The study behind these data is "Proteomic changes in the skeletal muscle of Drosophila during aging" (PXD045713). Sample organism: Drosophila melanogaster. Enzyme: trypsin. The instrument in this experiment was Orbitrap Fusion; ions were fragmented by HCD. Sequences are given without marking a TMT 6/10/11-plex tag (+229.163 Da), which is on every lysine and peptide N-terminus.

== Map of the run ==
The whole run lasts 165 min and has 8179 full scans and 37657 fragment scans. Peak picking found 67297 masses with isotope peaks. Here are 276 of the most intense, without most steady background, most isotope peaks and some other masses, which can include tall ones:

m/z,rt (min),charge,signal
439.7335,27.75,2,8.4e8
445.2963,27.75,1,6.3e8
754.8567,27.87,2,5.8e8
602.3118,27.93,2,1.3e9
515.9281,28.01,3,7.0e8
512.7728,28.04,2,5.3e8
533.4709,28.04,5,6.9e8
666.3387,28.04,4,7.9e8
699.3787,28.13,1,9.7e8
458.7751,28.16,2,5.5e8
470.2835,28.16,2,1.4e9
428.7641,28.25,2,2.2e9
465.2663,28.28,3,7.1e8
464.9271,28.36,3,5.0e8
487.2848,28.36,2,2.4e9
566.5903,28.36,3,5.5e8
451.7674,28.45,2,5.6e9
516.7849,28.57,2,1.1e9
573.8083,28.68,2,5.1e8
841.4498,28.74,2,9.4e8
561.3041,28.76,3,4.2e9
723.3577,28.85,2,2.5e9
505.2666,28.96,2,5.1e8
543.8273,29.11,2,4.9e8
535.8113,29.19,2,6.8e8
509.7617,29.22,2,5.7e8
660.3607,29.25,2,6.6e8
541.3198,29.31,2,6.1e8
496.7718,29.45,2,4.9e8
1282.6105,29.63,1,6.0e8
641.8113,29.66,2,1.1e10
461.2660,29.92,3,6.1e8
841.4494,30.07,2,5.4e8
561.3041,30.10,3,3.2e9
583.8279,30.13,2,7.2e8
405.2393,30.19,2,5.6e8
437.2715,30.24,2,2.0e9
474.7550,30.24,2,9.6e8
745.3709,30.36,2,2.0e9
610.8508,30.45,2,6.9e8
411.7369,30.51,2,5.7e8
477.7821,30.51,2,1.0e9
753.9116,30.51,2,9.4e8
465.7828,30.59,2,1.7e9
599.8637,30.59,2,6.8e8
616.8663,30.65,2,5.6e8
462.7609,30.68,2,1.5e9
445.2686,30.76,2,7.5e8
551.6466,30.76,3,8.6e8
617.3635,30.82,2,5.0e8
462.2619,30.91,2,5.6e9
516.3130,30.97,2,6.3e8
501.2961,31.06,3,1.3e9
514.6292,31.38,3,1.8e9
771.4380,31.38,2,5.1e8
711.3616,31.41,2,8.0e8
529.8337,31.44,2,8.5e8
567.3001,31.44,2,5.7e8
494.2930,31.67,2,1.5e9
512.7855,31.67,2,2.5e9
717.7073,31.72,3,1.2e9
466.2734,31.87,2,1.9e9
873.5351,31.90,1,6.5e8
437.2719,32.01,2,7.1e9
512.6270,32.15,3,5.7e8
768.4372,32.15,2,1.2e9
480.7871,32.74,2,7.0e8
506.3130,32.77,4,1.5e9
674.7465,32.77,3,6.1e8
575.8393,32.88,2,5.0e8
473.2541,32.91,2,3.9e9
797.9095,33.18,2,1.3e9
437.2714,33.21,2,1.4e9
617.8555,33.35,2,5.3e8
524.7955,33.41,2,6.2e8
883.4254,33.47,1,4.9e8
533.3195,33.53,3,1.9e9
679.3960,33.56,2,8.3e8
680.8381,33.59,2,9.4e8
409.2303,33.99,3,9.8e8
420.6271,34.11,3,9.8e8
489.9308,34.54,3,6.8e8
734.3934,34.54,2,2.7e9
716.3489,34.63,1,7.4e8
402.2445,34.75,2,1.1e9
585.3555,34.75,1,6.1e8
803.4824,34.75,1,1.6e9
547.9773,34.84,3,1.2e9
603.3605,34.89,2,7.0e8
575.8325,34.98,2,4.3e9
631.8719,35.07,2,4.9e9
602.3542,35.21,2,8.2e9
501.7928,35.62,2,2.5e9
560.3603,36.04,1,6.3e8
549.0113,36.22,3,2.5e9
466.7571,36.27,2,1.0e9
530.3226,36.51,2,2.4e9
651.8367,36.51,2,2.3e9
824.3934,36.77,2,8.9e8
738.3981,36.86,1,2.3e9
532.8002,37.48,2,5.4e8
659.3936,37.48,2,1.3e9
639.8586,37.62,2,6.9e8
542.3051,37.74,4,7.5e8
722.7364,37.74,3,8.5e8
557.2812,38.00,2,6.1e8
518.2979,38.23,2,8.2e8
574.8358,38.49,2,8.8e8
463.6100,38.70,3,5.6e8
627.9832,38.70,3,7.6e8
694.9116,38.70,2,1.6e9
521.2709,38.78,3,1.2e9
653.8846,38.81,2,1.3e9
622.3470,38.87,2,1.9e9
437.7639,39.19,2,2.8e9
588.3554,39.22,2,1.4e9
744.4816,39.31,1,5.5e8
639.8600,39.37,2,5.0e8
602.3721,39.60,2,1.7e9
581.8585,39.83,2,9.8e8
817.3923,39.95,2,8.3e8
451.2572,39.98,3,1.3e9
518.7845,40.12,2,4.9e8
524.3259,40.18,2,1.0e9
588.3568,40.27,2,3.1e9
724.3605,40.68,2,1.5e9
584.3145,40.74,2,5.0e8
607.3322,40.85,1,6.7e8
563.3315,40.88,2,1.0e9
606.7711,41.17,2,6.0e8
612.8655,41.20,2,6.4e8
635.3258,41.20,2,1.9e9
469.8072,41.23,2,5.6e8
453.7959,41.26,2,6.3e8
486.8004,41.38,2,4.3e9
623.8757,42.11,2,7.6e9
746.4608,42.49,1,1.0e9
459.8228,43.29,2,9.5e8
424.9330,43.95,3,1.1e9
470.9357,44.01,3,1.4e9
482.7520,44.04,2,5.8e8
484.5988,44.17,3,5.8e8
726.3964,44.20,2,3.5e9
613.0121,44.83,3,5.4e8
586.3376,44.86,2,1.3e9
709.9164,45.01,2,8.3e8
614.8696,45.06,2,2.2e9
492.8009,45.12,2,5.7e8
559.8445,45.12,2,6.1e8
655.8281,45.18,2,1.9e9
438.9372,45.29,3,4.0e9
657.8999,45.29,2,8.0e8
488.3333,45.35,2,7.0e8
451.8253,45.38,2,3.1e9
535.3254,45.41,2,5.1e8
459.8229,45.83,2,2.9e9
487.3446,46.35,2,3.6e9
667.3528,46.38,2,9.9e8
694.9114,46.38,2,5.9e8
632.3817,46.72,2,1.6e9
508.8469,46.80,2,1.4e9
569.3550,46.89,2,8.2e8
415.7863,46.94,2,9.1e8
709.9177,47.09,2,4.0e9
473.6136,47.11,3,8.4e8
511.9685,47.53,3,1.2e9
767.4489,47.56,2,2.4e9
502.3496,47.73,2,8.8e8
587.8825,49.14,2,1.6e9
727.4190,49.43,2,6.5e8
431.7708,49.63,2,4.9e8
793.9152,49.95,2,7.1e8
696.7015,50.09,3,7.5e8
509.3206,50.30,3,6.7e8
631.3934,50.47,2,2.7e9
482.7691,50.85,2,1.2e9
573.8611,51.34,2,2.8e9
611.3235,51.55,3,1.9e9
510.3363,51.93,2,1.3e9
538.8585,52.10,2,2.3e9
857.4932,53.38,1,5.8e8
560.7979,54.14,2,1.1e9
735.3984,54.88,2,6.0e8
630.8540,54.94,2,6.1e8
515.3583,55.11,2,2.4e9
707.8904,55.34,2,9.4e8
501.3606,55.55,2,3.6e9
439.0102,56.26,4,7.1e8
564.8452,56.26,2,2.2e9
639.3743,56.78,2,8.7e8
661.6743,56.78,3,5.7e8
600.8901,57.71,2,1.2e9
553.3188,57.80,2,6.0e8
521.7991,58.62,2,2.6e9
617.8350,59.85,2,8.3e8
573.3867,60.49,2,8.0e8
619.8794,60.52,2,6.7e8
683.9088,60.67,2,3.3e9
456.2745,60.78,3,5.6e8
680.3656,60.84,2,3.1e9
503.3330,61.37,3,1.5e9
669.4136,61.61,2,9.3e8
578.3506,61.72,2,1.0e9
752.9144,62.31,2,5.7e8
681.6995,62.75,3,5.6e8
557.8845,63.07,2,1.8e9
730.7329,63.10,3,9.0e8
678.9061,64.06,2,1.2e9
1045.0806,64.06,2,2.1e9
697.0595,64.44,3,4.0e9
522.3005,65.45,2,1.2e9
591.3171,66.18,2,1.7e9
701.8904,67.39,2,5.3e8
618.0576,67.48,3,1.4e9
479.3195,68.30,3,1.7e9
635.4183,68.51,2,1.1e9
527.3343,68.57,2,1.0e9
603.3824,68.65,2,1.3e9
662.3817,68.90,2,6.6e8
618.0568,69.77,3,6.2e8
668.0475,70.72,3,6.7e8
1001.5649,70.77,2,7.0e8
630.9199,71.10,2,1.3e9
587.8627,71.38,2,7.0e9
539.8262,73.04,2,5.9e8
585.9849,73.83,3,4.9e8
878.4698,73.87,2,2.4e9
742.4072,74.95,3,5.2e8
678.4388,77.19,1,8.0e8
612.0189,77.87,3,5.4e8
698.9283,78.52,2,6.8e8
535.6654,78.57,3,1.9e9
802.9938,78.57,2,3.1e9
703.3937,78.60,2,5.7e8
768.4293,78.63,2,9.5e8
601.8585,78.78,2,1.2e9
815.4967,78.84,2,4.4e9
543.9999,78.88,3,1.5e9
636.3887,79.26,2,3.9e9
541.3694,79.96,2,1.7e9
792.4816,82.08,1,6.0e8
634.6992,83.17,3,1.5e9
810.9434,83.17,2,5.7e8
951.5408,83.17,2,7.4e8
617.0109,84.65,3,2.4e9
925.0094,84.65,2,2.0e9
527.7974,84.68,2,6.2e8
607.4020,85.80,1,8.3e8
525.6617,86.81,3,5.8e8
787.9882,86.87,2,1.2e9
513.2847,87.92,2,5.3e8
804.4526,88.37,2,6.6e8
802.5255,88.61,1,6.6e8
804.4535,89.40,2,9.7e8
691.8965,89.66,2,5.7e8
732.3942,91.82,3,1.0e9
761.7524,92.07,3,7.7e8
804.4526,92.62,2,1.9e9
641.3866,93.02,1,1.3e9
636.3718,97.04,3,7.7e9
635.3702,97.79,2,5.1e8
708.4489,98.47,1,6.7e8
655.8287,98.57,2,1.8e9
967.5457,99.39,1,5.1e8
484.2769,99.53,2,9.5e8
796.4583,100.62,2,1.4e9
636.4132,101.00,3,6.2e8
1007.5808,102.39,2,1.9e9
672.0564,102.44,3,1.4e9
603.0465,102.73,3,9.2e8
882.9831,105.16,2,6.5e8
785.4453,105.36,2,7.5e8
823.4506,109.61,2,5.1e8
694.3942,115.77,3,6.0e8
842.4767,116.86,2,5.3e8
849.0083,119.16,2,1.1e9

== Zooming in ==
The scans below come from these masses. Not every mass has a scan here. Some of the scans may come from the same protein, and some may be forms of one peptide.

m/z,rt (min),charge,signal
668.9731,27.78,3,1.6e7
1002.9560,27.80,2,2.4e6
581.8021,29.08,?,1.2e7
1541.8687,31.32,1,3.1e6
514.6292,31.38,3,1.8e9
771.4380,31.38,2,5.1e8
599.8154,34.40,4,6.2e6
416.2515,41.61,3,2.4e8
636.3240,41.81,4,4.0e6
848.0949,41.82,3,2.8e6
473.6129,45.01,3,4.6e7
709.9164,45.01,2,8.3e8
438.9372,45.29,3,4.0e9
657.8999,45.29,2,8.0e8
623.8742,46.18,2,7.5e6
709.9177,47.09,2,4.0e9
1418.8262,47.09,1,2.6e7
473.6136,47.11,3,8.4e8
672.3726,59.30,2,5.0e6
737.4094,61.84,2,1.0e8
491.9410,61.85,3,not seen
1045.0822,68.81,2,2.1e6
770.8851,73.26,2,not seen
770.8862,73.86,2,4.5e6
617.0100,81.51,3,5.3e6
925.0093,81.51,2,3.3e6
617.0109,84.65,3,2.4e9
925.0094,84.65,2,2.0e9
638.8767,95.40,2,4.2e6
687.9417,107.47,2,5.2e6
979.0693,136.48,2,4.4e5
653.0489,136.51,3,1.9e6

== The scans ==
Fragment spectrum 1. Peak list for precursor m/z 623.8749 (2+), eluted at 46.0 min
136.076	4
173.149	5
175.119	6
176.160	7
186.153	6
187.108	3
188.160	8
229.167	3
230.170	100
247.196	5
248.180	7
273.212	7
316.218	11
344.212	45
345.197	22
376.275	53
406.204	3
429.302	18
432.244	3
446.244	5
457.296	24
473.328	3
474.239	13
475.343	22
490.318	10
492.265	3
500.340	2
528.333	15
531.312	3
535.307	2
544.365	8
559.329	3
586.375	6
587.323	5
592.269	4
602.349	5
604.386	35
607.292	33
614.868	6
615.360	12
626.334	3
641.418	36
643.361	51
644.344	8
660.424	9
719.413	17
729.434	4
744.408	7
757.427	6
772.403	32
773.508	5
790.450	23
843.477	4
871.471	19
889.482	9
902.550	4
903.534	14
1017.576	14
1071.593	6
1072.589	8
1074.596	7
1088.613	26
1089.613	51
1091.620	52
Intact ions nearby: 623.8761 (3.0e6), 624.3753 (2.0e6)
Peptide call: NLADEVK
Conf.: firm
Peak annotations: intact tag at 230.17 | a1 at 316.22 | b1 at 344.21 | y1 at 376.28 | a2 at 429.30 | b2 at 457.30 | y2 at 475.34 | a3 at 500.34 | b3 at 528.33 | y3-H2O at 586.38 | y3 at 604.39 | precursor-H2O^2 at 614.87 | precursor-NH3^2 at 615.36 | b4-NH3 at 626.33 | b4 at 643.36 | y4 at 719.41 | a5 at 744.41 | b5 at 772.40 | y5 at 790.45 | a6 at 843.48 | b6 at 871.47 | y6 at 903.53

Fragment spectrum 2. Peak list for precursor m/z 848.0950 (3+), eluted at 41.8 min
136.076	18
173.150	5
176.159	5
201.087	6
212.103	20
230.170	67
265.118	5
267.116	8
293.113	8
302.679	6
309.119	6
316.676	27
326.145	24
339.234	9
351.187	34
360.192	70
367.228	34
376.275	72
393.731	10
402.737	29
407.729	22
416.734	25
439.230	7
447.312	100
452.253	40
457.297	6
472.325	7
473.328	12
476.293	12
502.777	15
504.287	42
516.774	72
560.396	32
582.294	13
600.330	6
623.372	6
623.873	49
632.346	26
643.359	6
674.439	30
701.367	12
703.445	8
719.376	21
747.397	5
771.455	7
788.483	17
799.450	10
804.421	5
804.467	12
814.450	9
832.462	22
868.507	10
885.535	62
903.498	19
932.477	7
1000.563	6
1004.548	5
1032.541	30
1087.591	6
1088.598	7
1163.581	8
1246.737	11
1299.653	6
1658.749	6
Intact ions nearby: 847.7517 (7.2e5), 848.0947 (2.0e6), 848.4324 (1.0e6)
Peptide call: HHQSIAEMYESDPNNLAK
Conf.: firm
Peak annotations: immonium Y at 136.08 | int AE at 201.09 | int PN at 212.10 | intact tag at 230.17 | int YE-CO at 265.12 | int YE at 293.11 | b3^2 at 316.68 | int PNN at 326.15 | a1 at 339.23 | b4-H2O^2 at 351.19 | b4^2 at 360.19 | b1 at 367.23 | y1 at 376.28 | b5-H2O^2 at 407.73 | b5^2 at 416.73 | int PNNL at 439.23 | y2 at 447.31 | b6^2 at 452.25 | a2 at 476.29 | b2 at 504.29 | b7^2 at 516.77 | y3 at 560.40 | b8^2 at 582.29 | b3 at 632.35 | y4 at 674.44 | b4-H2O at 701.37 | b4 at 719.38 | y5-NH3 at 771.46 | y5 at 788.48 | a5 at 804.47 | b5-H2O at 814.45 | b5 at 832.46 | y6-NH3 at 868.51 | y6 at 885.54 | b6 at 903.50 | y7 at 1000.56 | a7 at 1004.55 | b7 at 1032.54 | y8 at 1087.59 | y8 iso1 at 1088.60 | b8 at 1163.58

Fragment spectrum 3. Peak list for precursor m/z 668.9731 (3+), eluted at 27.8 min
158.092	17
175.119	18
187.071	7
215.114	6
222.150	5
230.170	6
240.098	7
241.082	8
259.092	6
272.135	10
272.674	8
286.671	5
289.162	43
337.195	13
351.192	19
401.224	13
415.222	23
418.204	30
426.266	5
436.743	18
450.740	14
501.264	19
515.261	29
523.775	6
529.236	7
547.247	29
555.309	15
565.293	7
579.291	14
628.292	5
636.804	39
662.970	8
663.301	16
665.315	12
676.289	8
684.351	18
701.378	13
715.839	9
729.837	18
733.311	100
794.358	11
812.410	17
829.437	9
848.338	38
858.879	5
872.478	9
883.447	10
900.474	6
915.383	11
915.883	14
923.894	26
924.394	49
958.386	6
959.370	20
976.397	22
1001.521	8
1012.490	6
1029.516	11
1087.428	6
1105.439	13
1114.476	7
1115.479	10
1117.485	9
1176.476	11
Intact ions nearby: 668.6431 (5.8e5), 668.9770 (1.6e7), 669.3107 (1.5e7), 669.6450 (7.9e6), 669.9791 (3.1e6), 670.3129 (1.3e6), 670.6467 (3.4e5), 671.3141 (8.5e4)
Peptide call: GREEQAEQDGEEEGGR
Conf.: firm
Peak annotations: y1-NH3 at 158.09 | y1 at 175.12 | int GE at 187.07 | y2-NH3 at 215.11 | b2^2 at 222.15 | intact tag at 230.17 | int EE-H2O at 241.08 | int EE at 259.09 | y3-NH3 at 272.14 | b3^2 at 286.67 | y3 at 289.16 | b4^2 at 351.19 | b5^2 at 415.22 | y4 at 418.20 | b2-NH3 at 426.27 | b6^2 at 450.74 | b7^2 at 515.26 | y5-H2O at 529.24 | y5 at 547.25 | b3-NH3 at 555.31 | b8^2 at 579.29 | b9-NH3^2 at 628.29 | b9^2 at 636.80 | precursor-H2O^3 at 662.97 | precursor-NH3^3 at 663.30 | b10^2 at 665.32 | y6 at 676.29 | b4-NH3 at 684.35 | b4 at 701.38 | b11^2 at 729.84 | y7 at 733.31 | b12^2 at 794.36 | b5-NH3 at 812.41 | b5 at 829.44 | y8 at 848.34 | b13^2 at 858.88 | a6 at 872.48 | b6-NH3 at 883.45 | b6 at 900.47 | y9-H2O at 958.39 | y9-NH3 at 959.37 | y9 at 976.40 | a7 at 1001.52 | b7-NH3 at 1012.49 | b7 at 1029.52 | y10-H2O at 1087.43 | y10 at 1105.44 | y11 at 1176.48

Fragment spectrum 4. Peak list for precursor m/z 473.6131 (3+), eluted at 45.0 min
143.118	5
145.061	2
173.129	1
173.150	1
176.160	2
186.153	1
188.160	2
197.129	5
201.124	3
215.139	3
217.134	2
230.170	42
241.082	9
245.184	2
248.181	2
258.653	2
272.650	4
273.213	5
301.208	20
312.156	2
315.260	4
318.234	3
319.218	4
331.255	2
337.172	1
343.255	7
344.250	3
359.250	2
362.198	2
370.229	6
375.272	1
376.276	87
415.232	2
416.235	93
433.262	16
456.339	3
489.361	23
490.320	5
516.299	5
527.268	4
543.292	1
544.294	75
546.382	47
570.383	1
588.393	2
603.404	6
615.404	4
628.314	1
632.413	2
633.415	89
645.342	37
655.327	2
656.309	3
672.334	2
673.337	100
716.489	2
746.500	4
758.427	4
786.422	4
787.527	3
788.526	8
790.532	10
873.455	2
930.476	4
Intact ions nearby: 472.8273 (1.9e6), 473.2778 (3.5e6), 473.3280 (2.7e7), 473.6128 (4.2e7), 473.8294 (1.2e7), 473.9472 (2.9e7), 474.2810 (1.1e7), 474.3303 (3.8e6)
Peptide call: ADQEISGLK
Conf.: firm
Peak annotations: int SG at 145.06 | int IS-CO at 173.13 | int IS at 201.12 | intact tag at 230.17 | y2^2 at 245.18 | a1 at 273.21 | b1 at 301.21 | y1-NH3 at 359.25 | y1 at 376.28 | b2 at 416.24 | y2 at 489.36 | a3 at 516.30 | b3-NH3 at 527.27 | b3 at 544.29 | y3 at 546.38 | y4-H2O at 615.40 | y4 at 633.42 | a4 at 645.34 | b4-H2O at 655.33 | b4-NH3 at 656.31 | b4 at 673.34 | y5 at 746.50 | a5 at 758.43 | b5 at 786.42 | b6 at 873.46 | b7 at 930.48

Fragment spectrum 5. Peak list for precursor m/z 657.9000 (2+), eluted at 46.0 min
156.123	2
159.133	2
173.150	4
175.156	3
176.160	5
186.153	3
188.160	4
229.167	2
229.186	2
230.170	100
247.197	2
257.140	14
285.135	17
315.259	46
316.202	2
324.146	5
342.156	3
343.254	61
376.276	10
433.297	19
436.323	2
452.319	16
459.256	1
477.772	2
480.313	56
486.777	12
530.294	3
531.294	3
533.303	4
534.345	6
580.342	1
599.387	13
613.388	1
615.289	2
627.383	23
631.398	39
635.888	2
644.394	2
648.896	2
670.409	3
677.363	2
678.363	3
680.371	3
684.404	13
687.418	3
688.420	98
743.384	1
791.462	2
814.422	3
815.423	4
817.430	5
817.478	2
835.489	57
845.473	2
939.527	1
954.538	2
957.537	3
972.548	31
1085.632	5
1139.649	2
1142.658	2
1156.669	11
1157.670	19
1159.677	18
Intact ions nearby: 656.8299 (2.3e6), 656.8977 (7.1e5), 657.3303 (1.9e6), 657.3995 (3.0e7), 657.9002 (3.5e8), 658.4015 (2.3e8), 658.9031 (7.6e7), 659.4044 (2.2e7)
Peptide call: IHFGPTGK
Conf.: firm
Peak annotations: intact tag at 230.17 | int HF-CO at 257.14 | int HF at 285.14 | a1 at 315.26 | y4^2 at 316.20 | int HFG at 342.16 | b1 at 343.25 | y1 at 376.28 | y2 at 433.30 | a2 at 452.32 | y7-H2O^2 at 477.77 | b2 at 480.31 | y7^2 at 486.78 | y3 at 534.35 | a3 at 599.39 | y4-H2O at 613.39 | b3 at 627.38 | y4 at 631.40 | precursor-H2O^2 at 648.90 | y5-H2O at 670.41 | b4 at 684.40 | y5 at 688.42 | y6-H2O at 817.48 | y6 at 835.49 | b7 at 939.53 | y7-H2O at 954.54 | y7 at 972.55

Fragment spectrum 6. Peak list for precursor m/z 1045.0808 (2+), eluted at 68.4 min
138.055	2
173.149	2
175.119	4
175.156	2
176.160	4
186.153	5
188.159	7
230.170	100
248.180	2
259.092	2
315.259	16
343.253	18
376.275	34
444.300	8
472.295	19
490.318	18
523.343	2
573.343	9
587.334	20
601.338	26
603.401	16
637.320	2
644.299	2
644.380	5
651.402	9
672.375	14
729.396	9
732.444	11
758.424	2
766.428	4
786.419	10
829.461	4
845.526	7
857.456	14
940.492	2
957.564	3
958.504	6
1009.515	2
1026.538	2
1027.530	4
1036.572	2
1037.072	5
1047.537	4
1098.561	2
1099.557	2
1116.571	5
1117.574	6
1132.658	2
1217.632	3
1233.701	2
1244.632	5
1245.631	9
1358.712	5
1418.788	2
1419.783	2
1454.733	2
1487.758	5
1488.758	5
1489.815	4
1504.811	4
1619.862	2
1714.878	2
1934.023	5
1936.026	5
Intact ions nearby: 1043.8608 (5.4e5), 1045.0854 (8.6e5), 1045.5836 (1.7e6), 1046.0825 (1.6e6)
Peptide call: LEEAGGATSAQIELNK
Conf.: firm
Peak annotations: intact tag at 230.17 | int EE at 259.09 | a1 at 315.26 | b1 at 343.25 | y1 at 376.28 | a2 at 444.30 | b2 at 472.30 | y2 at 490.32 | a3 at 573.34 | b3 at 601.34 | y3 at 603.40 | a4 at 644.38 | b4 at 672.38 | b5 at 729.40 | y4 at 732.44 | a6 at 758.42 | b6 at 786.42 | a7 at 829.46 | y5 at 845.53 | b7 at 857.46 | b8-H2O at 940.49 | b8 at 958.50 | b9-H2O at 1027.53 | precursor-NH3^2 at 1036.57 | b10-H2O at 1098.56 | b10-H2O iso1 at 1099.56 | b10 at 1116.57 | b10 iso1 at 1117.57 | b11 at 1244.63

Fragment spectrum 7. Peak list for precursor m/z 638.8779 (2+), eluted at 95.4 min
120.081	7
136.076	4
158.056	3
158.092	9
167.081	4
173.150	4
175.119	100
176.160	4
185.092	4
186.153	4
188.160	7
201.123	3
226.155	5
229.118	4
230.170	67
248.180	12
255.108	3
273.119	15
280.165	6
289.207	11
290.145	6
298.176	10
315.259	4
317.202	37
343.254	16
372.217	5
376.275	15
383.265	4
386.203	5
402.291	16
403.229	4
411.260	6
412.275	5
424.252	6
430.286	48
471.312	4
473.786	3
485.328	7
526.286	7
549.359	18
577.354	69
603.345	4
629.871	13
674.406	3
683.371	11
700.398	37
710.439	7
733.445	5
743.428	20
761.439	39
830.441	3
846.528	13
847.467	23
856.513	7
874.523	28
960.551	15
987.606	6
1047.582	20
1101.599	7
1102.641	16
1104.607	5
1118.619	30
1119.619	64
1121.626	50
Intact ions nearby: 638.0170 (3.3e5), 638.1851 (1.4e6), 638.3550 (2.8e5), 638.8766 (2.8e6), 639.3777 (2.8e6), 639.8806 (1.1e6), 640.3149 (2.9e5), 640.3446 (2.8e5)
Peptide call: SLFPSLIDR
Conf.: firm
Peak annotations: immonium F at 120.08 | y1-NH3 at 158.09 | int PS-H2O at 167.08 | y1 at 175.12 | int PS at 185.09 | int SL at 201.12 | int ID at 229.12 | intact tag at 230.17 | y2-NH3 at 273.12 | int PSL-H2O at 280.17 | a1 at 289.21 | y2 at 290.15 | int PSL at 298.18 | b1 at 317.20 | y3-NH3 at 386.20 | a2 at 402.29 | y3 at 403.23 | int PSLI at 411.26 | b2-H2O at 412.28 | b2 at 430.29 | int PSLID at 526.29 | a3 at 549.36 | b3 at 577.35 | y5 at 603.35 | precursor-H2O^2 at 629.87 | b4 at 674.41 | y6-NH3 at 683.37 | y6 at 700.40 | a5 at 733.45 | b5-H2O at 743.43 | b5 at 761.44 | y7-NH3 at 830.44 | a6 at 846.53 | y7 at 847.47 | b6-H2O at 856.51 | b6 at 874.52 | y8 at 960.55 | b7 at 987.61 | b8 at 1102.64

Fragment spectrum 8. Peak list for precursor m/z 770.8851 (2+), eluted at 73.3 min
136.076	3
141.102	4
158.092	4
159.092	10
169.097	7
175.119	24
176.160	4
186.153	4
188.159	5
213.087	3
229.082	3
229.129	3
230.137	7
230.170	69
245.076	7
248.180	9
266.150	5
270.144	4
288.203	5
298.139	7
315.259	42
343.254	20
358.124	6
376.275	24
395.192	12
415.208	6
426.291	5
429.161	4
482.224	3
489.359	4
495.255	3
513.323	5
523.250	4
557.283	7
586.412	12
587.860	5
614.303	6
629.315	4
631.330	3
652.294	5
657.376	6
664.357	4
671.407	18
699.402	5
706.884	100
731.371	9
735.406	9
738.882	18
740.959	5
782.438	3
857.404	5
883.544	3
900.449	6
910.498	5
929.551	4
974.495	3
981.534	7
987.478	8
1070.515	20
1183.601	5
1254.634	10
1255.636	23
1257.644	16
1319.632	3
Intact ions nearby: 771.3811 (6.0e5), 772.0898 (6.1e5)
Peptide call: IM(+15.99)SWM(+15.99)QAWAR
Conf.: good
Peak annotations: y1-NH3 at 158.09 | immonium W at 159.09 | y1 at 175.12 | y2-NH3 at 229.13 | intact tag at 230.17 | a1 at 315.26 | b1 at 343.25 | y3-NH3 at 415.21 | b2-CH4SO at 426.29 | b3-CH4SO at 513.32 | y5-NH3 at 614.30 | y5 at 631.33 | b4-CH4SO at 699.40 | precursor-CH4SO^2 at 738.88 | y7-CH4SO at 900.45 | b6-CH4SO at 974.50 | y8-CH4SO at 987.48

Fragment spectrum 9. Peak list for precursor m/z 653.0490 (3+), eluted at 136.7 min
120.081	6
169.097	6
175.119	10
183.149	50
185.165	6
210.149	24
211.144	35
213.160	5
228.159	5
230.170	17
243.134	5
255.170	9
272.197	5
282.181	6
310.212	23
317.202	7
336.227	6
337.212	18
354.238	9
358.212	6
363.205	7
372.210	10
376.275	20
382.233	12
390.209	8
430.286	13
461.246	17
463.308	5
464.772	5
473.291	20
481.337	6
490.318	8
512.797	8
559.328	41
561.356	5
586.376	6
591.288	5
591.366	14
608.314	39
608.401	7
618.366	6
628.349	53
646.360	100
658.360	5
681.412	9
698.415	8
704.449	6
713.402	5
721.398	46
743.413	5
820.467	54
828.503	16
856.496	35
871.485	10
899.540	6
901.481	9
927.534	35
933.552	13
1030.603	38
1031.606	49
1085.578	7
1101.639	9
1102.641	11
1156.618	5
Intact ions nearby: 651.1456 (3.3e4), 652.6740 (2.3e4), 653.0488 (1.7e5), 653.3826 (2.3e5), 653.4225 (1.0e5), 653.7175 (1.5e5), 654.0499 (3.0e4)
Peptide call: SLESPIAPIVIFATNR
Conf.: firm
Peak annotations: immonium F at 120.08 | int AP at 169.10 | y1 at 175.12 | int PI-CO at 183.15 | int IV-CO at 185.17 | int PI at 211.14 | int IV at 213.16 | intact tag at 230.17 | int LE at 243.13 | int PIA at 282.18 | int PIV at 310.21 | b1 at 317.20 | y3 at 390.21 | b2 at 430.29 | y4 at 461.25 | b3 at 559.33 | y5-NH3 at 591.29 | y5 at 608.31 | a4 at 618.37 | b4-H2O at 628.35 | b4 at 646.36 | y6 at 721.40 | b5 at 743.41 | y7 at 820.47 | a6 at 828.50 | b6 at 856.50 | a7 at 899.54 | b7 at 927.53 | y8 at 933.55 | y9 at 1030.60 | y9 iso1 at 1031.61 | y10 at 1101.64 | y10 iso1 at 1102.64

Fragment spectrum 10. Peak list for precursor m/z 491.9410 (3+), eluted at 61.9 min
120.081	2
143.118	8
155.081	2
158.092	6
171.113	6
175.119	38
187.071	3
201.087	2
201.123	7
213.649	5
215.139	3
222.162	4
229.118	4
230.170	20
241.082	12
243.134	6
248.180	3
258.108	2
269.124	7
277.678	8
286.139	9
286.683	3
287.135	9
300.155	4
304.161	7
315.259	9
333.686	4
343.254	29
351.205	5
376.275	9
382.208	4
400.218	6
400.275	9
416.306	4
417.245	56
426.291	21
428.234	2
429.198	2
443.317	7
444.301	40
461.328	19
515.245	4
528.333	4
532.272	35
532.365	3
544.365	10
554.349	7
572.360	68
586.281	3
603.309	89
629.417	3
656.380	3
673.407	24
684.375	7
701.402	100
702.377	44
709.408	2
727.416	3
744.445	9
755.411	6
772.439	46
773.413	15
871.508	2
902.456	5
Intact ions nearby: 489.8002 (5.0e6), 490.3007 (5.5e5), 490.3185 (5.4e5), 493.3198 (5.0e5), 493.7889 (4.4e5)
Peptide call: LTQEAVADLER
Conf.: firm
Peak annotations: int AV-CO at 143.12 | y1-NH3 at 158.09 | int AV at 171.11 | y1 at 175.12 | int AD at 187.07 | int EA at 201.09 | int DL-CO at 201.12 | int LE-CO at 215.14 | int DL at 229.12 | intact tag at 230.17 | int LE at 243.13 | int QE at 258.11 | int VAD at 286.14 | y2-NH3 at 287.14 | int EAV at 300.16 | y2 at 304.16 | a1 at 315.26 | b1 at 343.25 | y3-NH3 at 400.22 | a2 at 416.31 | y3 at 417.25 | b2-H2O at 426.29 | int ADLE at 429.20 | b2 at 444.30 | y4-NH3 at 515.25 | y4 at 532.27 | a3 at 544.37 | b3-H2O at 554.35 | b3 at 572.36 | y5-NH3 at 586.28 | y5 at 603.31 | a4 at 673.41 | b4-NH3 at 684.38 | b4 at 701.40 | y6 at 702.38 | a5 at 744.45 | b5-NH3 at 755.41 | b5 at 772.44 | y7 at 773.41 | b6 at 871.51 | y8 at 902.46

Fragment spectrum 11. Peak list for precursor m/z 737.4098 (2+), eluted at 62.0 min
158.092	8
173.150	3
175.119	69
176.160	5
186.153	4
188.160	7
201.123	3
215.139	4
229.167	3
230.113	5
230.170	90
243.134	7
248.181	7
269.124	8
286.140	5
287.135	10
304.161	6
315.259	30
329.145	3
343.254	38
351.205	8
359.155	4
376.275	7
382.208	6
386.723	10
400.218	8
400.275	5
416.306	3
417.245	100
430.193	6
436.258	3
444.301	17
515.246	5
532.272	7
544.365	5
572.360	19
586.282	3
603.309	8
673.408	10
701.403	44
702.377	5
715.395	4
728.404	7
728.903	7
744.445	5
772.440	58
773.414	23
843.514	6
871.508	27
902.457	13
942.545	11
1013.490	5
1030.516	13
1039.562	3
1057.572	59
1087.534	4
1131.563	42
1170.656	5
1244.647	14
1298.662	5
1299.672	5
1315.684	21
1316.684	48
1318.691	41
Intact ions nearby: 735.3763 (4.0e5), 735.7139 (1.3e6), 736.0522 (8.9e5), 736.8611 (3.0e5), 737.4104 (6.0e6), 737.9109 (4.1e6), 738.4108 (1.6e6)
The same neutral mass as scan 10, in a different charge state and at about the same time. Recurring here: scan 10's y1, y2, y3, y4, y5, y6, y7 and y8.
Peptide call: LTQEAVADLER
Conf.: firm
Peak annotations: y1-NH3 at 158.09 | y1 at 175.12 | int LE-CO at 215.14 | int TQ at 230.11 | intact tag at 230.17 | int LE at 243.13 | int VAD at 286.14 | y2-NH3 at 287.14 | y2 at 304.16 | a1 at 315.26 | int QEA at 329.15 | b1 at 343.25 | int TQE at 359.16 | y3-NH3 at 400.22 | a2 at 416.31 | y3 at 417.25 | int TQEA at 430.19 | b2 at 444.30 | y4-NH3 at 515.25 | y4 at 532.27 | a3 at 544.37 | b3 at 572.36 | y5-NH3 at 586.28 | y5 at 603.31 | a4 at 673.41 | b4 at 701.40 | y6 at 702.38 | precursor-H2O^2 at 728.40 | precursor-H2O^2 iso1 at 728.90 | a5 at 744.45 | b5 at 772.44 | y7 at 773.41 | a6 at 843.51 | b6 at 871.51 | y8 at 902.46 | b7 at 942.55 | y9-NH3 at 1013.49 | y9 at 1030.52 | b8-H2O at 1039.56 | b8 at 1057.57 | y10 at 1131.56 | b9 at 1170.66

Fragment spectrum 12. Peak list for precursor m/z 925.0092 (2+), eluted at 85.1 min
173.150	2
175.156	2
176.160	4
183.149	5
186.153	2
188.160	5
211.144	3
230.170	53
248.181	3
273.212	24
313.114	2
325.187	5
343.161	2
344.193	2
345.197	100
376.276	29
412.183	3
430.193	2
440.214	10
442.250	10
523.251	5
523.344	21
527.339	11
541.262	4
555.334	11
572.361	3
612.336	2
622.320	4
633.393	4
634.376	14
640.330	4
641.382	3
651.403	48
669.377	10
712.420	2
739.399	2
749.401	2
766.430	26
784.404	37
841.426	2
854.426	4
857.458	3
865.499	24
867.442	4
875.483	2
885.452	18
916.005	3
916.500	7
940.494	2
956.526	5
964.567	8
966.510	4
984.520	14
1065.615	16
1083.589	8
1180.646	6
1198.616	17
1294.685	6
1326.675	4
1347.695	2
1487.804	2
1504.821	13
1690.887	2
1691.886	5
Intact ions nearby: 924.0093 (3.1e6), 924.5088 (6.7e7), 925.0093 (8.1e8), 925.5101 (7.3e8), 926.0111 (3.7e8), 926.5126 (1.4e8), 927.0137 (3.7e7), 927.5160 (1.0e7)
Peptide call: DPLNDTVVDQFK
Conf.: firm
Peak annotations: int PL-CO at 183.15 | int PL at 211.14 | intact tag at 230.17 | int PLN at 325.19 | int LND at 343.16 | b1 at 345.20 | y1 at 376.28 | int NDTV at 430.19 | int PLND at 440.21 | b2 at 442.25 | y2 at 523.34 | a3 at 527.34 | int PLNDT at 541.26 | b3 at 555.33 | y3-H2O at 633.39 | y3-NH3 at 634.38 | int PLNDTV at 640.33 | a4 at 641.38 | y3 at 651.40 | b4 at 669.38 | y4-NH3 at 749.40 | y4 at 766.43 | b5 at 784.40 | a6 at 857.46 | y5 at 865.50 | b6-H2O at 867.44 | b6 at 885.45 | precursor-H2O^2 at 916.01 | precursor-NH3^2 at 916.50 | a7 at 956.53 | y6 at 964.57 | b7-H2O at 966.51 | b7 at 984.52 | y7 at 1065.62 | b8 at 1083.59 | y8 at 1180.65 | b9 at 1198.62 | y9 at 1294.69 | b10 at 1326.68 | y11-NH3 at 1487.80 | y11 at 1504.82

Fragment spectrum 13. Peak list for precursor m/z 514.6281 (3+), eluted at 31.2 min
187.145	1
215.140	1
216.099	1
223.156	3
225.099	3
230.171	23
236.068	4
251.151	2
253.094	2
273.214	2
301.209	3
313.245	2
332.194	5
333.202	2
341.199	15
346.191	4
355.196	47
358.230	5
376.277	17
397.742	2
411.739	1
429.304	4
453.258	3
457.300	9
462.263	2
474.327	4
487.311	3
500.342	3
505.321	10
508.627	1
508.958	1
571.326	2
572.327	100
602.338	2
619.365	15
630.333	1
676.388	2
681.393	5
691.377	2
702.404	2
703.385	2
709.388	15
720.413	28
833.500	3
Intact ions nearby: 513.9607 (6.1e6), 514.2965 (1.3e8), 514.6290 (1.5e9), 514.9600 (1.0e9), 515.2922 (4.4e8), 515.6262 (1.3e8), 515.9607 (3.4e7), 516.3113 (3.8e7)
Peptide call: AGVDHITNEK
Conf.: firm
Peak annotations: int IT-CO at 187.15 | int IT at 215.14 | int TN at 216.10 | int HI-CO at 223.16 | int DH-CO at 225.10 | intact tag at 230.17 | int HI at 251.15 | int DH at 253.09 | a1 at 273.21 | b1 at 301.21 | b5-H2O^2 at 346.19 | b5^2 at 355.20 | b2 at 358.23 | y1 at 376.28 | b6^2 at 411.74 | a3 at 429.30 | b7-H2O^2 at 453.26 | b3 at 457.30 | b7^2 at 462.26 | y2-H2O at 487.31 | y2 at 505.32 | precursor-H2O^3 at 508.63 | precursor-NH3^3 at 508.96 | b4 at 572.33 | y3-NH3 at 602.34 | y3 at 619.37 | a5 at 681.39 | b5-H2O at 691.38 | y4-H2O at 702.40 | y4-NH3 at 703.39 | b5 at 709.39 | y4 at 720.41 | y5 at 833.50

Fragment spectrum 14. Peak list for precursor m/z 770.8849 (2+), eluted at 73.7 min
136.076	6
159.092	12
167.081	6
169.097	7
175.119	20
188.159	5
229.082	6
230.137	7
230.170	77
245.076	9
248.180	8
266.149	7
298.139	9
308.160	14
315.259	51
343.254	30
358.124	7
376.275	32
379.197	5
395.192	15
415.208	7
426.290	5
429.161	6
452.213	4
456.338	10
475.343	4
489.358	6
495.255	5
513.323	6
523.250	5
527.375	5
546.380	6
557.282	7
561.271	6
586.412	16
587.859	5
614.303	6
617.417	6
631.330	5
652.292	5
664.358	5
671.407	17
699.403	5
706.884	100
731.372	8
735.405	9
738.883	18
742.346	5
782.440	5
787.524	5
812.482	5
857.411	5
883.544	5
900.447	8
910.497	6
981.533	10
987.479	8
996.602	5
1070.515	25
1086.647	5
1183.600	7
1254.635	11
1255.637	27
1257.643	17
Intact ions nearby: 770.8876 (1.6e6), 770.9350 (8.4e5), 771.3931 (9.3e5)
The same precursor as scan 8 and at about the same time. The peaks in common include scan 8's b1, y1 and y5.
Peptide call: IM(+15.99)SWM(+15.99)QAWAR
Conf.: good
Peak annotations: immonium W at 159.09 | y1 at 175.12 | intact tag at 230.17 | a1 at 315.26 | b1 at 343.25 | y3-NH3 at 415.21 | b2-CH4SO at 426.29 | b3-CH4SO at 513.32 | y5-NH3 at 614.30 | y5 at 631.33 | b4-CH4SO at 699.40 | precursor-CH4SO^2 at 738.88 | y7-CH4SO at 900.45 | y8-CH4SO at 987.48

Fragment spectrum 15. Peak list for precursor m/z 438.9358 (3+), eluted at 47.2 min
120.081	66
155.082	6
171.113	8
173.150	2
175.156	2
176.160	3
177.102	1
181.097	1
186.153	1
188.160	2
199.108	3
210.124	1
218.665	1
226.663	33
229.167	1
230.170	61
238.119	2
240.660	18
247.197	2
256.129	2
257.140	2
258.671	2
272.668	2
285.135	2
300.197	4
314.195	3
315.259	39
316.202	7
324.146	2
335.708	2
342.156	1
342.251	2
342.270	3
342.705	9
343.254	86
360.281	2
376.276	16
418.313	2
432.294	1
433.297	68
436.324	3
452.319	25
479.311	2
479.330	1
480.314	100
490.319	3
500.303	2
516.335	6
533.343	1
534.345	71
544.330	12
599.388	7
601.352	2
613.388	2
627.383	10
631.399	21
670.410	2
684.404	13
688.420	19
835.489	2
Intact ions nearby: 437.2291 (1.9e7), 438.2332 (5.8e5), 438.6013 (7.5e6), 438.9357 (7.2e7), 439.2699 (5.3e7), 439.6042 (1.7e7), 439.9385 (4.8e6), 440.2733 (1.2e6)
Same neutral mass as scan 5, in a different charge state. Shared peaks include scan 5's b4, y1, y2, y3, y4, y4^2, y5 and y6.
Peptide call: IHFGPTGK
Conf.: firm
Peak annotations: immonium F at 120.08 | int GP at 155.08 | int PT-CO at 171.11 | int PT-H2O at 181.10 | int PT at 199.11 | intact tag at 230.17 | int GPT-H2O at 238.12 | b2^2 at 240.66 | int GPT at 256.13 | int HF-CO at 257.14 | y3-H2O^2 at 258.67 | int HF at 285.14 | b3^2 at 314.20 | a1 at 315.26 | y4^2 at 316.20 | y5-H2O^2 at 335.71 | int HFG at 342.16 | b4^2 at 342.71 | b1 at 343.25 | y1 at 376.28 | y2 at 433.30 | a2 at 452.32 | b2 at 480.31 | y3-H2O at 516.34 | y3 at 534.35 | a3 at 599.39 | y4-H2O at 613.39 | b3 at 627.38 | y4 at 631.40 | y5-H2O at 670.41 | b4 at 684.40 | y5 at 688.42 | y6 at 835.49

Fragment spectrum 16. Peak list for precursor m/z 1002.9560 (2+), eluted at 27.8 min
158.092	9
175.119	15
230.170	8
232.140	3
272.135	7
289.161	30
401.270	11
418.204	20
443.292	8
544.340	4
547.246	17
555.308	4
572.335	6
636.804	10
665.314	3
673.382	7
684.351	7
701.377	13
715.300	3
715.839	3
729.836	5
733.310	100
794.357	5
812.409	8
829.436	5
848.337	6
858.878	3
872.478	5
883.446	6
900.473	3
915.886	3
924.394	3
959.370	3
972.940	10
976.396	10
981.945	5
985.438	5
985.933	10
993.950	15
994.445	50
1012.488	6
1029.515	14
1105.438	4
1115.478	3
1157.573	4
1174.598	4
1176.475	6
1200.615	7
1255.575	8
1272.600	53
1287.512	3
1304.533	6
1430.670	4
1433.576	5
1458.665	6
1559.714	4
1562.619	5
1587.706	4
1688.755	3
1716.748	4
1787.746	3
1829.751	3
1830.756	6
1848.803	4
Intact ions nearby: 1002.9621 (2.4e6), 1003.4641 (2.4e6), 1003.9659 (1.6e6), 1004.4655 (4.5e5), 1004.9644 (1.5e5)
The same neutral mass as scan 3, in a different charge state and at about the same time. Shared peaks include that scan's y3, y4, y5, y7, y8, y9, y10 and y11.
Peptide call: GREEQAEQDGEEEGGR
Conf.: firm
Peak annotations: y1-NH3 at 158.09 | y1 at 175.12 | intact tag at 230.17 | y2 at 232.14 | y3-NH3 at 272.14 | y3 at 289.16 | y4 at 418.20 | b2 at 443.29 | a3 at 544.34 | y5 at 547.25 | b3-NH3 at 555.31 | b3 at 572.34 | b9^2 at 636.80 | b10^2 at 665.31 | a4 at 673.38 | b4-NH3 at 684.35 | b4 at 701.38 | y7-H2O at 715.30 | b11^2 at 729.84 | y7 at 733.31 | b12^2 at 794.36 | b5-NH3 at 812.41 | b5 at 829.44 | y8 at 848.34 | b13^2 at 858.88 | a6 at 872.48 | b6-NH3 at 883.45 | b6 at 900.47 | y9-NH3 at 959.37 | y9 at 976.40 | precursor-H2O^2 at 993.95 | precursor-NH3^2 at 994.45 | b7-NH3 at 1012.49 | b7 at 1029.52 | y10 at 1105.44 | b8 at 1157.57 | y11 at 1176.48 | b9-NH3 at 1255.58 | b9 at 1272.60 | y12-NH3 at 1287.51 | y12 at 1304.53 | a11 at 1430.67 | y13 at 1433.58 | b11 at 1458.67 | a12 at 1559.71 | y14 at 1562.62 | b12 at 1587.71 | a13 at 1688.76 | b13 at 1716.75

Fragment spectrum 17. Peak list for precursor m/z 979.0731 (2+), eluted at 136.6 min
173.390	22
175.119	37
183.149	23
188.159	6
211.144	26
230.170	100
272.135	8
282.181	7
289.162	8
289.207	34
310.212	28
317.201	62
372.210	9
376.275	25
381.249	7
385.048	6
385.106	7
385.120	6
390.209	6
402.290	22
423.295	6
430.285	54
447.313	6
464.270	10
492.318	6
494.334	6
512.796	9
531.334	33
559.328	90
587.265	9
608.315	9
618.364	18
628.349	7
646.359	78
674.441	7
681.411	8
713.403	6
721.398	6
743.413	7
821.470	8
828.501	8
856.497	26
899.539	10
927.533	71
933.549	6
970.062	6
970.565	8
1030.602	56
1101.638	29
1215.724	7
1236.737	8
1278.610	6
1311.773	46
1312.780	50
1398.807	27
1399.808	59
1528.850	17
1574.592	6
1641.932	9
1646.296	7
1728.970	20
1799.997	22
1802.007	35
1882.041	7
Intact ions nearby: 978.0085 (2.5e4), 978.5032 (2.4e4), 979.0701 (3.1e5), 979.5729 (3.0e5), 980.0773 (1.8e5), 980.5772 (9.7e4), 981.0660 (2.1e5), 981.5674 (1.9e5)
The same neutral mass as scan 9, at another charge and at about the same time. The peaks in common include scan 9's b7, y1, y3, y5, y6, y8, y9 and y10.
Peptide call: SLESPIAPIVIFATNR
Conf.: firm
Peak annotations: y1 at 175.12 | int PI-CO at 183.15 | int PI at 211.14 | intact tag at 230.17 | y2-NH3 at 272.14 | int PIA at 282.18 | y2 at 289.16 | a1 at 289.21 | int PIV at 310.21 | b1 at 317.20 | int APIV at 381.25 | y3 at 390.21 | a2 at 402.29 | int PIVI at 423.30 | b2 at 430.29 | int PIAPI at 492.32 | a3 at 531.33 | b3 at 559.33 | y5 at 608.32 | a4 at 618.36 | b4-H2O at 628.35 | b4 at 646.36 | y6 at 721.40 | b5 at 743.41 | a6 at 828.50 | b6 at 856.50 | a7 at 899.54 | b7 at 927.53 | y8 at 933.55 | precursor-H2O^2 at 970.06 | precursor-H2O^2 iso1 at 970.57 | y9 at 1030.60 | y10 at 1101.64 | b10 at 1236.74 | y12 at 1311.77 | y12 iso1 at 1312.78 | y13 at 1398.81

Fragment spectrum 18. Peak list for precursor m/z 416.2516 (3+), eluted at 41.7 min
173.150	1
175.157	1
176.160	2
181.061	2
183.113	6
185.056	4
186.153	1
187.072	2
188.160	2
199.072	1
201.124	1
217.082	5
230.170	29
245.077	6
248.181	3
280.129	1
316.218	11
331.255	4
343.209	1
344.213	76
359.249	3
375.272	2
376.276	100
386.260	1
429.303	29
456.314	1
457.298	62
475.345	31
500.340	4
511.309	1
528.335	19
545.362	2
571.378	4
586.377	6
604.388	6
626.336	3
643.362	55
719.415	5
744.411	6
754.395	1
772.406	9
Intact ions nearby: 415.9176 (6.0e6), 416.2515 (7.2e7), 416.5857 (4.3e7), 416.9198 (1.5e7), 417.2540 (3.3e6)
The same neutral mass as scan 1, in a different charge state, but 4 min earlier. Shared peaks include scan 1's b2, b3, b4, b5, y1, y2, y3 and y4.
Peptide call: NLADEVK
Conf.: firm
Peak annotations: int AD at 187.07 | int DE-CO at 217.08 | intact tag at 230.17 | int DE at 245.08 | a1 at 316.22 | b1 at 344.21 | y1-NH3 at 359.25 | y1 at 376.28 | a2 at 429.30 | b2 at 457.30 | y2 at 475.35 | a3 at 500.34 | b3-NH3 at 511.31 | b3 at 528.34 | y3-H2O at 586.38 | y3 at 604.39 | b4-NH3 at 626.34 | b4 at 643.36 | y4 at 719.42 | a5 at 744.41 | b5-H2O at 754.40 | b5 at 772.41

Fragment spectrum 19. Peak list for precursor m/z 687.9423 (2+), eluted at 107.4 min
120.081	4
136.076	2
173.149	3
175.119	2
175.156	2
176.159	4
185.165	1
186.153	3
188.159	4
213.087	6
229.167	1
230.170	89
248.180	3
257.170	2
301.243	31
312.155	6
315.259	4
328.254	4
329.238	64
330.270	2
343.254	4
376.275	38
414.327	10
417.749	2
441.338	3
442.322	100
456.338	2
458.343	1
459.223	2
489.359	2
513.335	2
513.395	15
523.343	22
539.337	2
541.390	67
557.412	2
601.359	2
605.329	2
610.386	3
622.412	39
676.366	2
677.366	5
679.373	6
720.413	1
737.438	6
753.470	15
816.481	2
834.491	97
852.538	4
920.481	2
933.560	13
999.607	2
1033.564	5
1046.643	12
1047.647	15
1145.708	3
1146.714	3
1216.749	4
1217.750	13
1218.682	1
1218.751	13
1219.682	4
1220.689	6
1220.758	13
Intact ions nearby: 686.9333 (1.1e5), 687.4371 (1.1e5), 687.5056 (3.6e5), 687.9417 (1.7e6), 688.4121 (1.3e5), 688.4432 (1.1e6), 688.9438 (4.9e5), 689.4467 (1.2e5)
Peptide call: VLVPDVFK
Conf.: firm
Peak annotations: immonium F at 120.08 | int PD at 213.09 | intact tag at 230.17 | a1 at 301.24 | int VPD at 312.16 | b1 at 329.24 | y1 at 376.28 | a2 at 414.33 | y5^2 at 417.75 | b2 at 442.32 | int PDVF at 459.22 | a3 at 513.40 | y2 at 523.34 | b3 at 541.39 | y3 at 622.41 | y4-NH3 at 720.41 | y4 at 737.44 | b5 at 753.47 | y5-H2O at 816.48 | y5 at 834.49 | b6 at 852.54 | y6 at 933.56 | b7 at 999.61 | y7 at 1046.64 | y7 iso1 at 1047.65

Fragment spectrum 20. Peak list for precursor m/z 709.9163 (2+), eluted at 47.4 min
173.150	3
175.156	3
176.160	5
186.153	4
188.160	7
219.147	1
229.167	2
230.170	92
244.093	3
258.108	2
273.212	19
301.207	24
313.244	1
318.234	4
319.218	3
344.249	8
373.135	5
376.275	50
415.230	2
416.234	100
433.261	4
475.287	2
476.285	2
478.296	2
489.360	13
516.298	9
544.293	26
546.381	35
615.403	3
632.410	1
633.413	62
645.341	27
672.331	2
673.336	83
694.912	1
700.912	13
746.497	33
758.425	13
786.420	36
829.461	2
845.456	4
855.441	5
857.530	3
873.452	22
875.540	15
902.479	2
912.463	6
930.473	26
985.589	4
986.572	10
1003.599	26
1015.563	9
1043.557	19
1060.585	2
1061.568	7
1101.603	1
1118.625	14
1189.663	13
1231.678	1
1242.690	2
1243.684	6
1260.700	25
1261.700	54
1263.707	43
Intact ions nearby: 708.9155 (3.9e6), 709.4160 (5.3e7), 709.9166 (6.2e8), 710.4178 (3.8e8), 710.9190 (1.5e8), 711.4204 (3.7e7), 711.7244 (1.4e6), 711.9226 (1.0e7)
Same neutral mass as scan 4, at another charge, but 2 min later. The peaks in common include scan 4's b5, b6, b7, y1, y2, y3, y4 and y5.
Peptide call: ADQEISGLK
Conf.: firm
Peak annotations: intact tag at 230.17 | int DQ at 244.09 | int QE at 258.11 | a1 at 273.21 | b1 at 301.21 | int DQE at 373.14 | y1 at 376.28 | b2 at 416.23 | y2 at 489.36 | a3 at 516.30 | b3 at 544.29 | y3 at 546.38 | y4-H2O at 615.40 | y4 at 633.41 | a4 at 645.34 | b4 at 673.34 | precursor-H2O^2 at 700.91 | y5 at 746.50 | a5 at 758.43 | b5 at 786.42 | a6 at 845.46 | b6-H2O at 855.44 | y6-H2O at 857.53 | b6 at 873.45 | y6 at 875.54 | a7 at 902.48 | b7-H2O at 912.46 | b7 at 930.47 | y7-H2O at 985.59 | y7-NH3 at 986.57 | y7 at 1003.60 | a8 at 1015.56 | b8 at 1043.56 | y8-NH3 at 1101.60 | y8 at 1118.63

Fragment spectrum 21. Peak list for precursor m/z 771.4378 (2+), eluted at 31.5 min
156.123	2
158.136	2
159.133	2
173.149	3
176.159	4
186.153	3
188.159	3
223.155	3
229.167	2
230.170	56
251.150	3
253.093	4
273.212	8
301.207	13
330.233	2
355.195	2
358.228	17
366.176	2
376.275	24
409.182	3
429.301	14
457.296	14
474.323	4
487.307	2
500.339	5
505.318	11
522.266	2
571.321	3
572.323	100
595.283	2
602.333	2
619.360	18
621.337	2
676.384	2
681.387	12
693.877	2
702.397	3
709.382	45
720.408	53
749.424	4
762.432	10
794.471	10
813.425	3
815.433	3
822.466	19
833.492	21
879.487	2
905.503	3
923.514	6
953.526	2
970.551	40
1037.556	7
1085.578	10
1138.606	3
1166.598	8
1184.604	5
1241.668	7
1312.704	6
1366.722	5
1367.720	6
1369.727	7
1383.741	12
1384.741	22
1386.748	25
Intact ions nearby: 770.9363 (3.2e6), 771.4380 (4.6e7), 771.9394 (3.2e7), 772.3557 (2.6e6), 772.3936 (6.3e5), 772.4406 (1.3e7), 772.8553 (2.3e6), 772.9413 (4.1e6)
Same neutral mass as scan 13, at another charge and at about the same time. Recurring here: that scan's b4, b5, b5^2, y1, y2, y3, y4 and y5.
Peptide call: AGVDHITNEK
Conf.: firm
Peak annotations: int HI-CO at 223.16 | intact tag at 230.17 | int HI at 251.15 | int DH at 253.09 | a1 at 273.21 | b1 at 301.21 | a2 at 330.23 | b5^2 at 355.20 | b2 at 358.23 | int DHI at 366.18 | y1 at 376.28 | int GVDH at 409.18 | a3 at 429.30 | b3 at 457.30 | y2-H2O at 487.31 | y2 at 505.32 | b4 at 572.32 | y3-NH3 at 602.33 | y3 at 619.36 | y9^2 at 621.34 | a5 at 681.39 | y4-H2O at 702.40 | b5 at 709.38 | y4 at 720.41 | precursor-H2O^2 at 762.43 | a6 at 794.47 | b6 at 822.47 | y5 at 833.49 | b7-H2O at 905.50 | b7 at 923.51 | y6-NH3 at 953.53 | y6 at 970.55 | b8 at 1037.56 | y7 at 1085.58 | a9 at 1138.61 | b9 at 1166.60 | y9 at 1241.67

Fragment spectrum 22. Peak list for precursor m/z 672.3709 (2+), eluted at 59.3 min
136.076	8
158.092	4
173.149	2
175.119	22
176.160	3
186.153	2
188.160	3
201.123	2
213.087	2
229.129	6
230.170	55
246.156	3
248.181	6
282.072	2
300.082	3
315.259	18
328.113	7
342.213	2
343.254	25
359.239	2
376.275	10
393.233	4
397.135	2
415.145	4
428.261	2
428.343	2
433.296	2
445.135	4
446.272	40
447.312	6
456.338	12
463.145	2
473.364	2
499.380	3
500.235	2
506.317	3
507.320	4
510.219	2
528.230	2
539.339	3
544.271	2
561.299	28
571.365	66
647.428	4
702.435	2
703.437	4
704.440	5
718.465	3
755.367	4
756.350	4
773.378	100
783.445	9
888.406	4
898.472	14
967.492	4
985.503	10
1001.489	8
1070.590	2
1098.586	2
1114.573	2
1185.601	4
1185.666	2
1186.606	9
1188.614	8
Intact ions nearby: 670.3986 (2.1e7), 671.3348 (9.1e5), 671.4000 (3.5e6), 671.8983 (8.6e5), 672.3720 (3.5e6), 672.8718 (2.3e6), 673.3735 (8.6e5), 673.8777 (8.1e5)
Peptide call: IIDPDDSLAR
Conf.: firm
Peak annotations: y1-NH3 at 158.09 | y1 at 175.12 | int SL at 201.12 | int DP at 213.09 | y2-NH3 at 229.13 | intact tag at 230.17 | y2 at 246.16 | a1 at 315.26 | int DPD at 328.11 | y3-NH3 at 342.21 | b1 at 343.25 | y3 at 359.24 | int PDDS at 415.15 | y4-H2O at 428.26 | a2 at 428.34 | y4 at 446.27 | b2 at 456.34 | int PDDSL at 528.23 | y5-NH3 at 544.27 | y5 at 561.30 | b3 at 571.37 | y7-H2O at 755.37 | y7-NH3 at 756.35 | y7 at 773.38 | b5 at 783.45 | y8 at 888.41 | b6 at 898.47 | b7-H2O at 967.49 | b7 at 985.50 | y9 at 1001.49 | a8 at 1070.59 | b8 at 1098.59

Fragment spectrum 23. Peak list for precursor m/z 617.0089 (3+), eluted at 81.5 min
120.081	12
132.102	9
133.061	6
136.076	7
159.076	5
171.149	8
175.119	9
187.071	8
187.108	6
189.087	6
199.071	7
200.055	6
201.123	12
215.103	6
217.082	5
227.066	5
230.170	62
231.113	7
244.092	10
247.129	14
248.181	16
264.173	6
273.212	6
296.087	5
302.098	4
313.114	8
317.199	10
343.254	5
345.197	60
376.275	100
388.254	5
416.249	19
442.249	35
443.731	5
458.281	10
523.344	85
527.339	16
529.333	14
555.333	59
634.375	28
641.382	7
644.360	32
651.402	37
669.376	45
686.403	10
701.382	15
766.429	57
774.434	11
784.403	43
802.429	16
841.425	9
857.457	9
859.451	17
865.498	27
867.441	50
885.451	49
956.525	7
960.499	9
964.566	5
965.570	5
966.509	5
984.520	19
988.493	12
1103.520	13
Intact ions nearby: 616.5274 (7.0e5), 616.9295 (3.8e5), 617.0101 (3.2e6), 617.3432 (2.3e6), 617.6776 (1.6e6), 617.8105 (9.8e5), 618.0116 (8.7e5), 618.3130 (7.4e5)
Same neutral mass as scan 12, in a different charge state, but 4 min earlier. The peaks in common include scan 12's b6, b7, y1, y2, y3, y4, y5 and y6.
Peptide call: DPLNDTVVDQFK
Conf.: firm
Peak annotations: immonium F at 120.08 | int VD-CO at 187.11 | int DT-CO at 189.09 | int DT-H2O at 199.07 | int TV at 201.12 | int VD at 215.10 | int DT at 217.08 | intact tag at 230.17 | int DQ at 244.09 | a1 at 317.20 | b1 at 345.20 | y1 at 376.28 | b2 at 442.25 | y2 at 523.34 | a3 at 527.34 | b3 at 555.33 | y3-NH3 at 634.38 | a4 at 641.38 | y3 at 651.40 | b4 at 669.38 | y4 at 766.43 | b5 at 784.40 | a6 at 857.46 | y5 at 865.50 | b6-H2O at 867.44 | b6 at 885.45 | a7 at 956.53 | y6 at 964.57 | y6 iso1 at 965.57 | b7-H2O at 966.51 | b7 at 984.52

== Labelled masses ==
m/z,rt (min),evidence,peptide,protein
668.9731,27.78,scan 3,GREEQAEQDGEEEGGR,Mhc
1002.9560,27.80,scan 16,GREEQAEQDGEEEGGR,Mhc
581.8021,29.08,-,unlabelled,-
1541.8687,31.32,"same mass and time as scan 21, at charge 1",AGVDHITNEK,a variant or close relative of Mhc
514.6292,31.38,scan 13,AGVDHITNEK,a variant or close relative of Mhc
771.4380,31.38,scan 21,AGVDHITNEK,a variant or close relative of Mhc
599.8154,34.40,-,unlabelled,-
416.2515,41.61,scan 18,NLADEVK,Mhc
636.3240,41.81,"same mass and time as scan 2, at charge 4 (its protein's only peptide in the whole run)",HHQSIAEMYESDPNNLAK,alphaSnap (rests on one peptide)
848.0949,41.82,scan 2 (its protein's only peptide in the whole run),HHQSIAEMYESDPNNLAK,alphaSnap (rests on one peptide)
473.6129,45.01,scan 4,ADQEISGLK,Mhc
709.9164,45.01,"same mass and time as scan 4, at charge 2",ADQEISGLK,Mhc
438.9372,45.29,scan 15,IHFGPTGK,Mhc
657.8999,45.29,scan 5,IHFGPTGK,Mhc
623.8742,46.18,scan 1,NLADEVK,Mhc
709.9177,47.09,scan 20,ADQEISGLK,Mhc
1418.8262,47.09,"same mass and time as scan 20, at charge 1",ADQEISGLK,Mhc
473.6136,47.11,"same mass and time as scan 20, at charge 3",ADQEISGLK,Mhc
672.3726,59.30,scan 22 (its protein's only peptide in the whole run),IIDPDDSLAR,lysozyme (Q9VS11) (rests on one peptide)
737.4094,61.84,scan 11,LTQEAVADLER,Mhc
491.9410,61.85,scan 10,LTQEAVADLER,Mhc
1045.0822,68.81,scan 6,LEEAGGATSAQIELNK,Mhc
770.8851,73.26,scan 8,IM(+15.99)SWM(+15.99)QAWAR,Mhc
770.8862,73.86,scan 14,IM(+15.99)SWM(+15.99)QAWAR,Mhc
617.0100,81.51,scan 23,DPLNDTVVDQFK,Mhc
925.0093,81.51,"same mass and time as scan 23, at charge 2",DPLNDTVVDQFK,Mhc
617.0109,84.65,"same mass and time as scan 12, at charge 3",DPLNDTVVDQFK,Mhc
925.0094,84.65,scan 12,DPLNDTVVDQFK,Mhc
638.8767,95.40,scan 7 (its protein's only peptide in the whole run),SLFPSLIDR,ksh (rests on one peptide)
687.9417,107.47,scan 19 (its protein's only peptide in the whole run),VLVPDVFK,RE59088p (Q9VKX6) (rests on one peptide)
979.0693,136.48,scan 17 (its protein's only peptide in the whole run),SLESPIAPIVIFATNR,pont (rests on one peptide)
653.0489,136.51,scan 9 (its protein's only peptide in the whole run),SLESPIAPIVIFATNR,pont (rests on one peptide)

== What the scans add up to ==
- Scans 1, 3, 4, 5, 6, 8, 10, 11, 12, 13, 14, 15, 16, 18, 20, 21 and 23: 9 peptides of Myosin heavy chain, muscle (Mhc, P05661) or of its close relatives.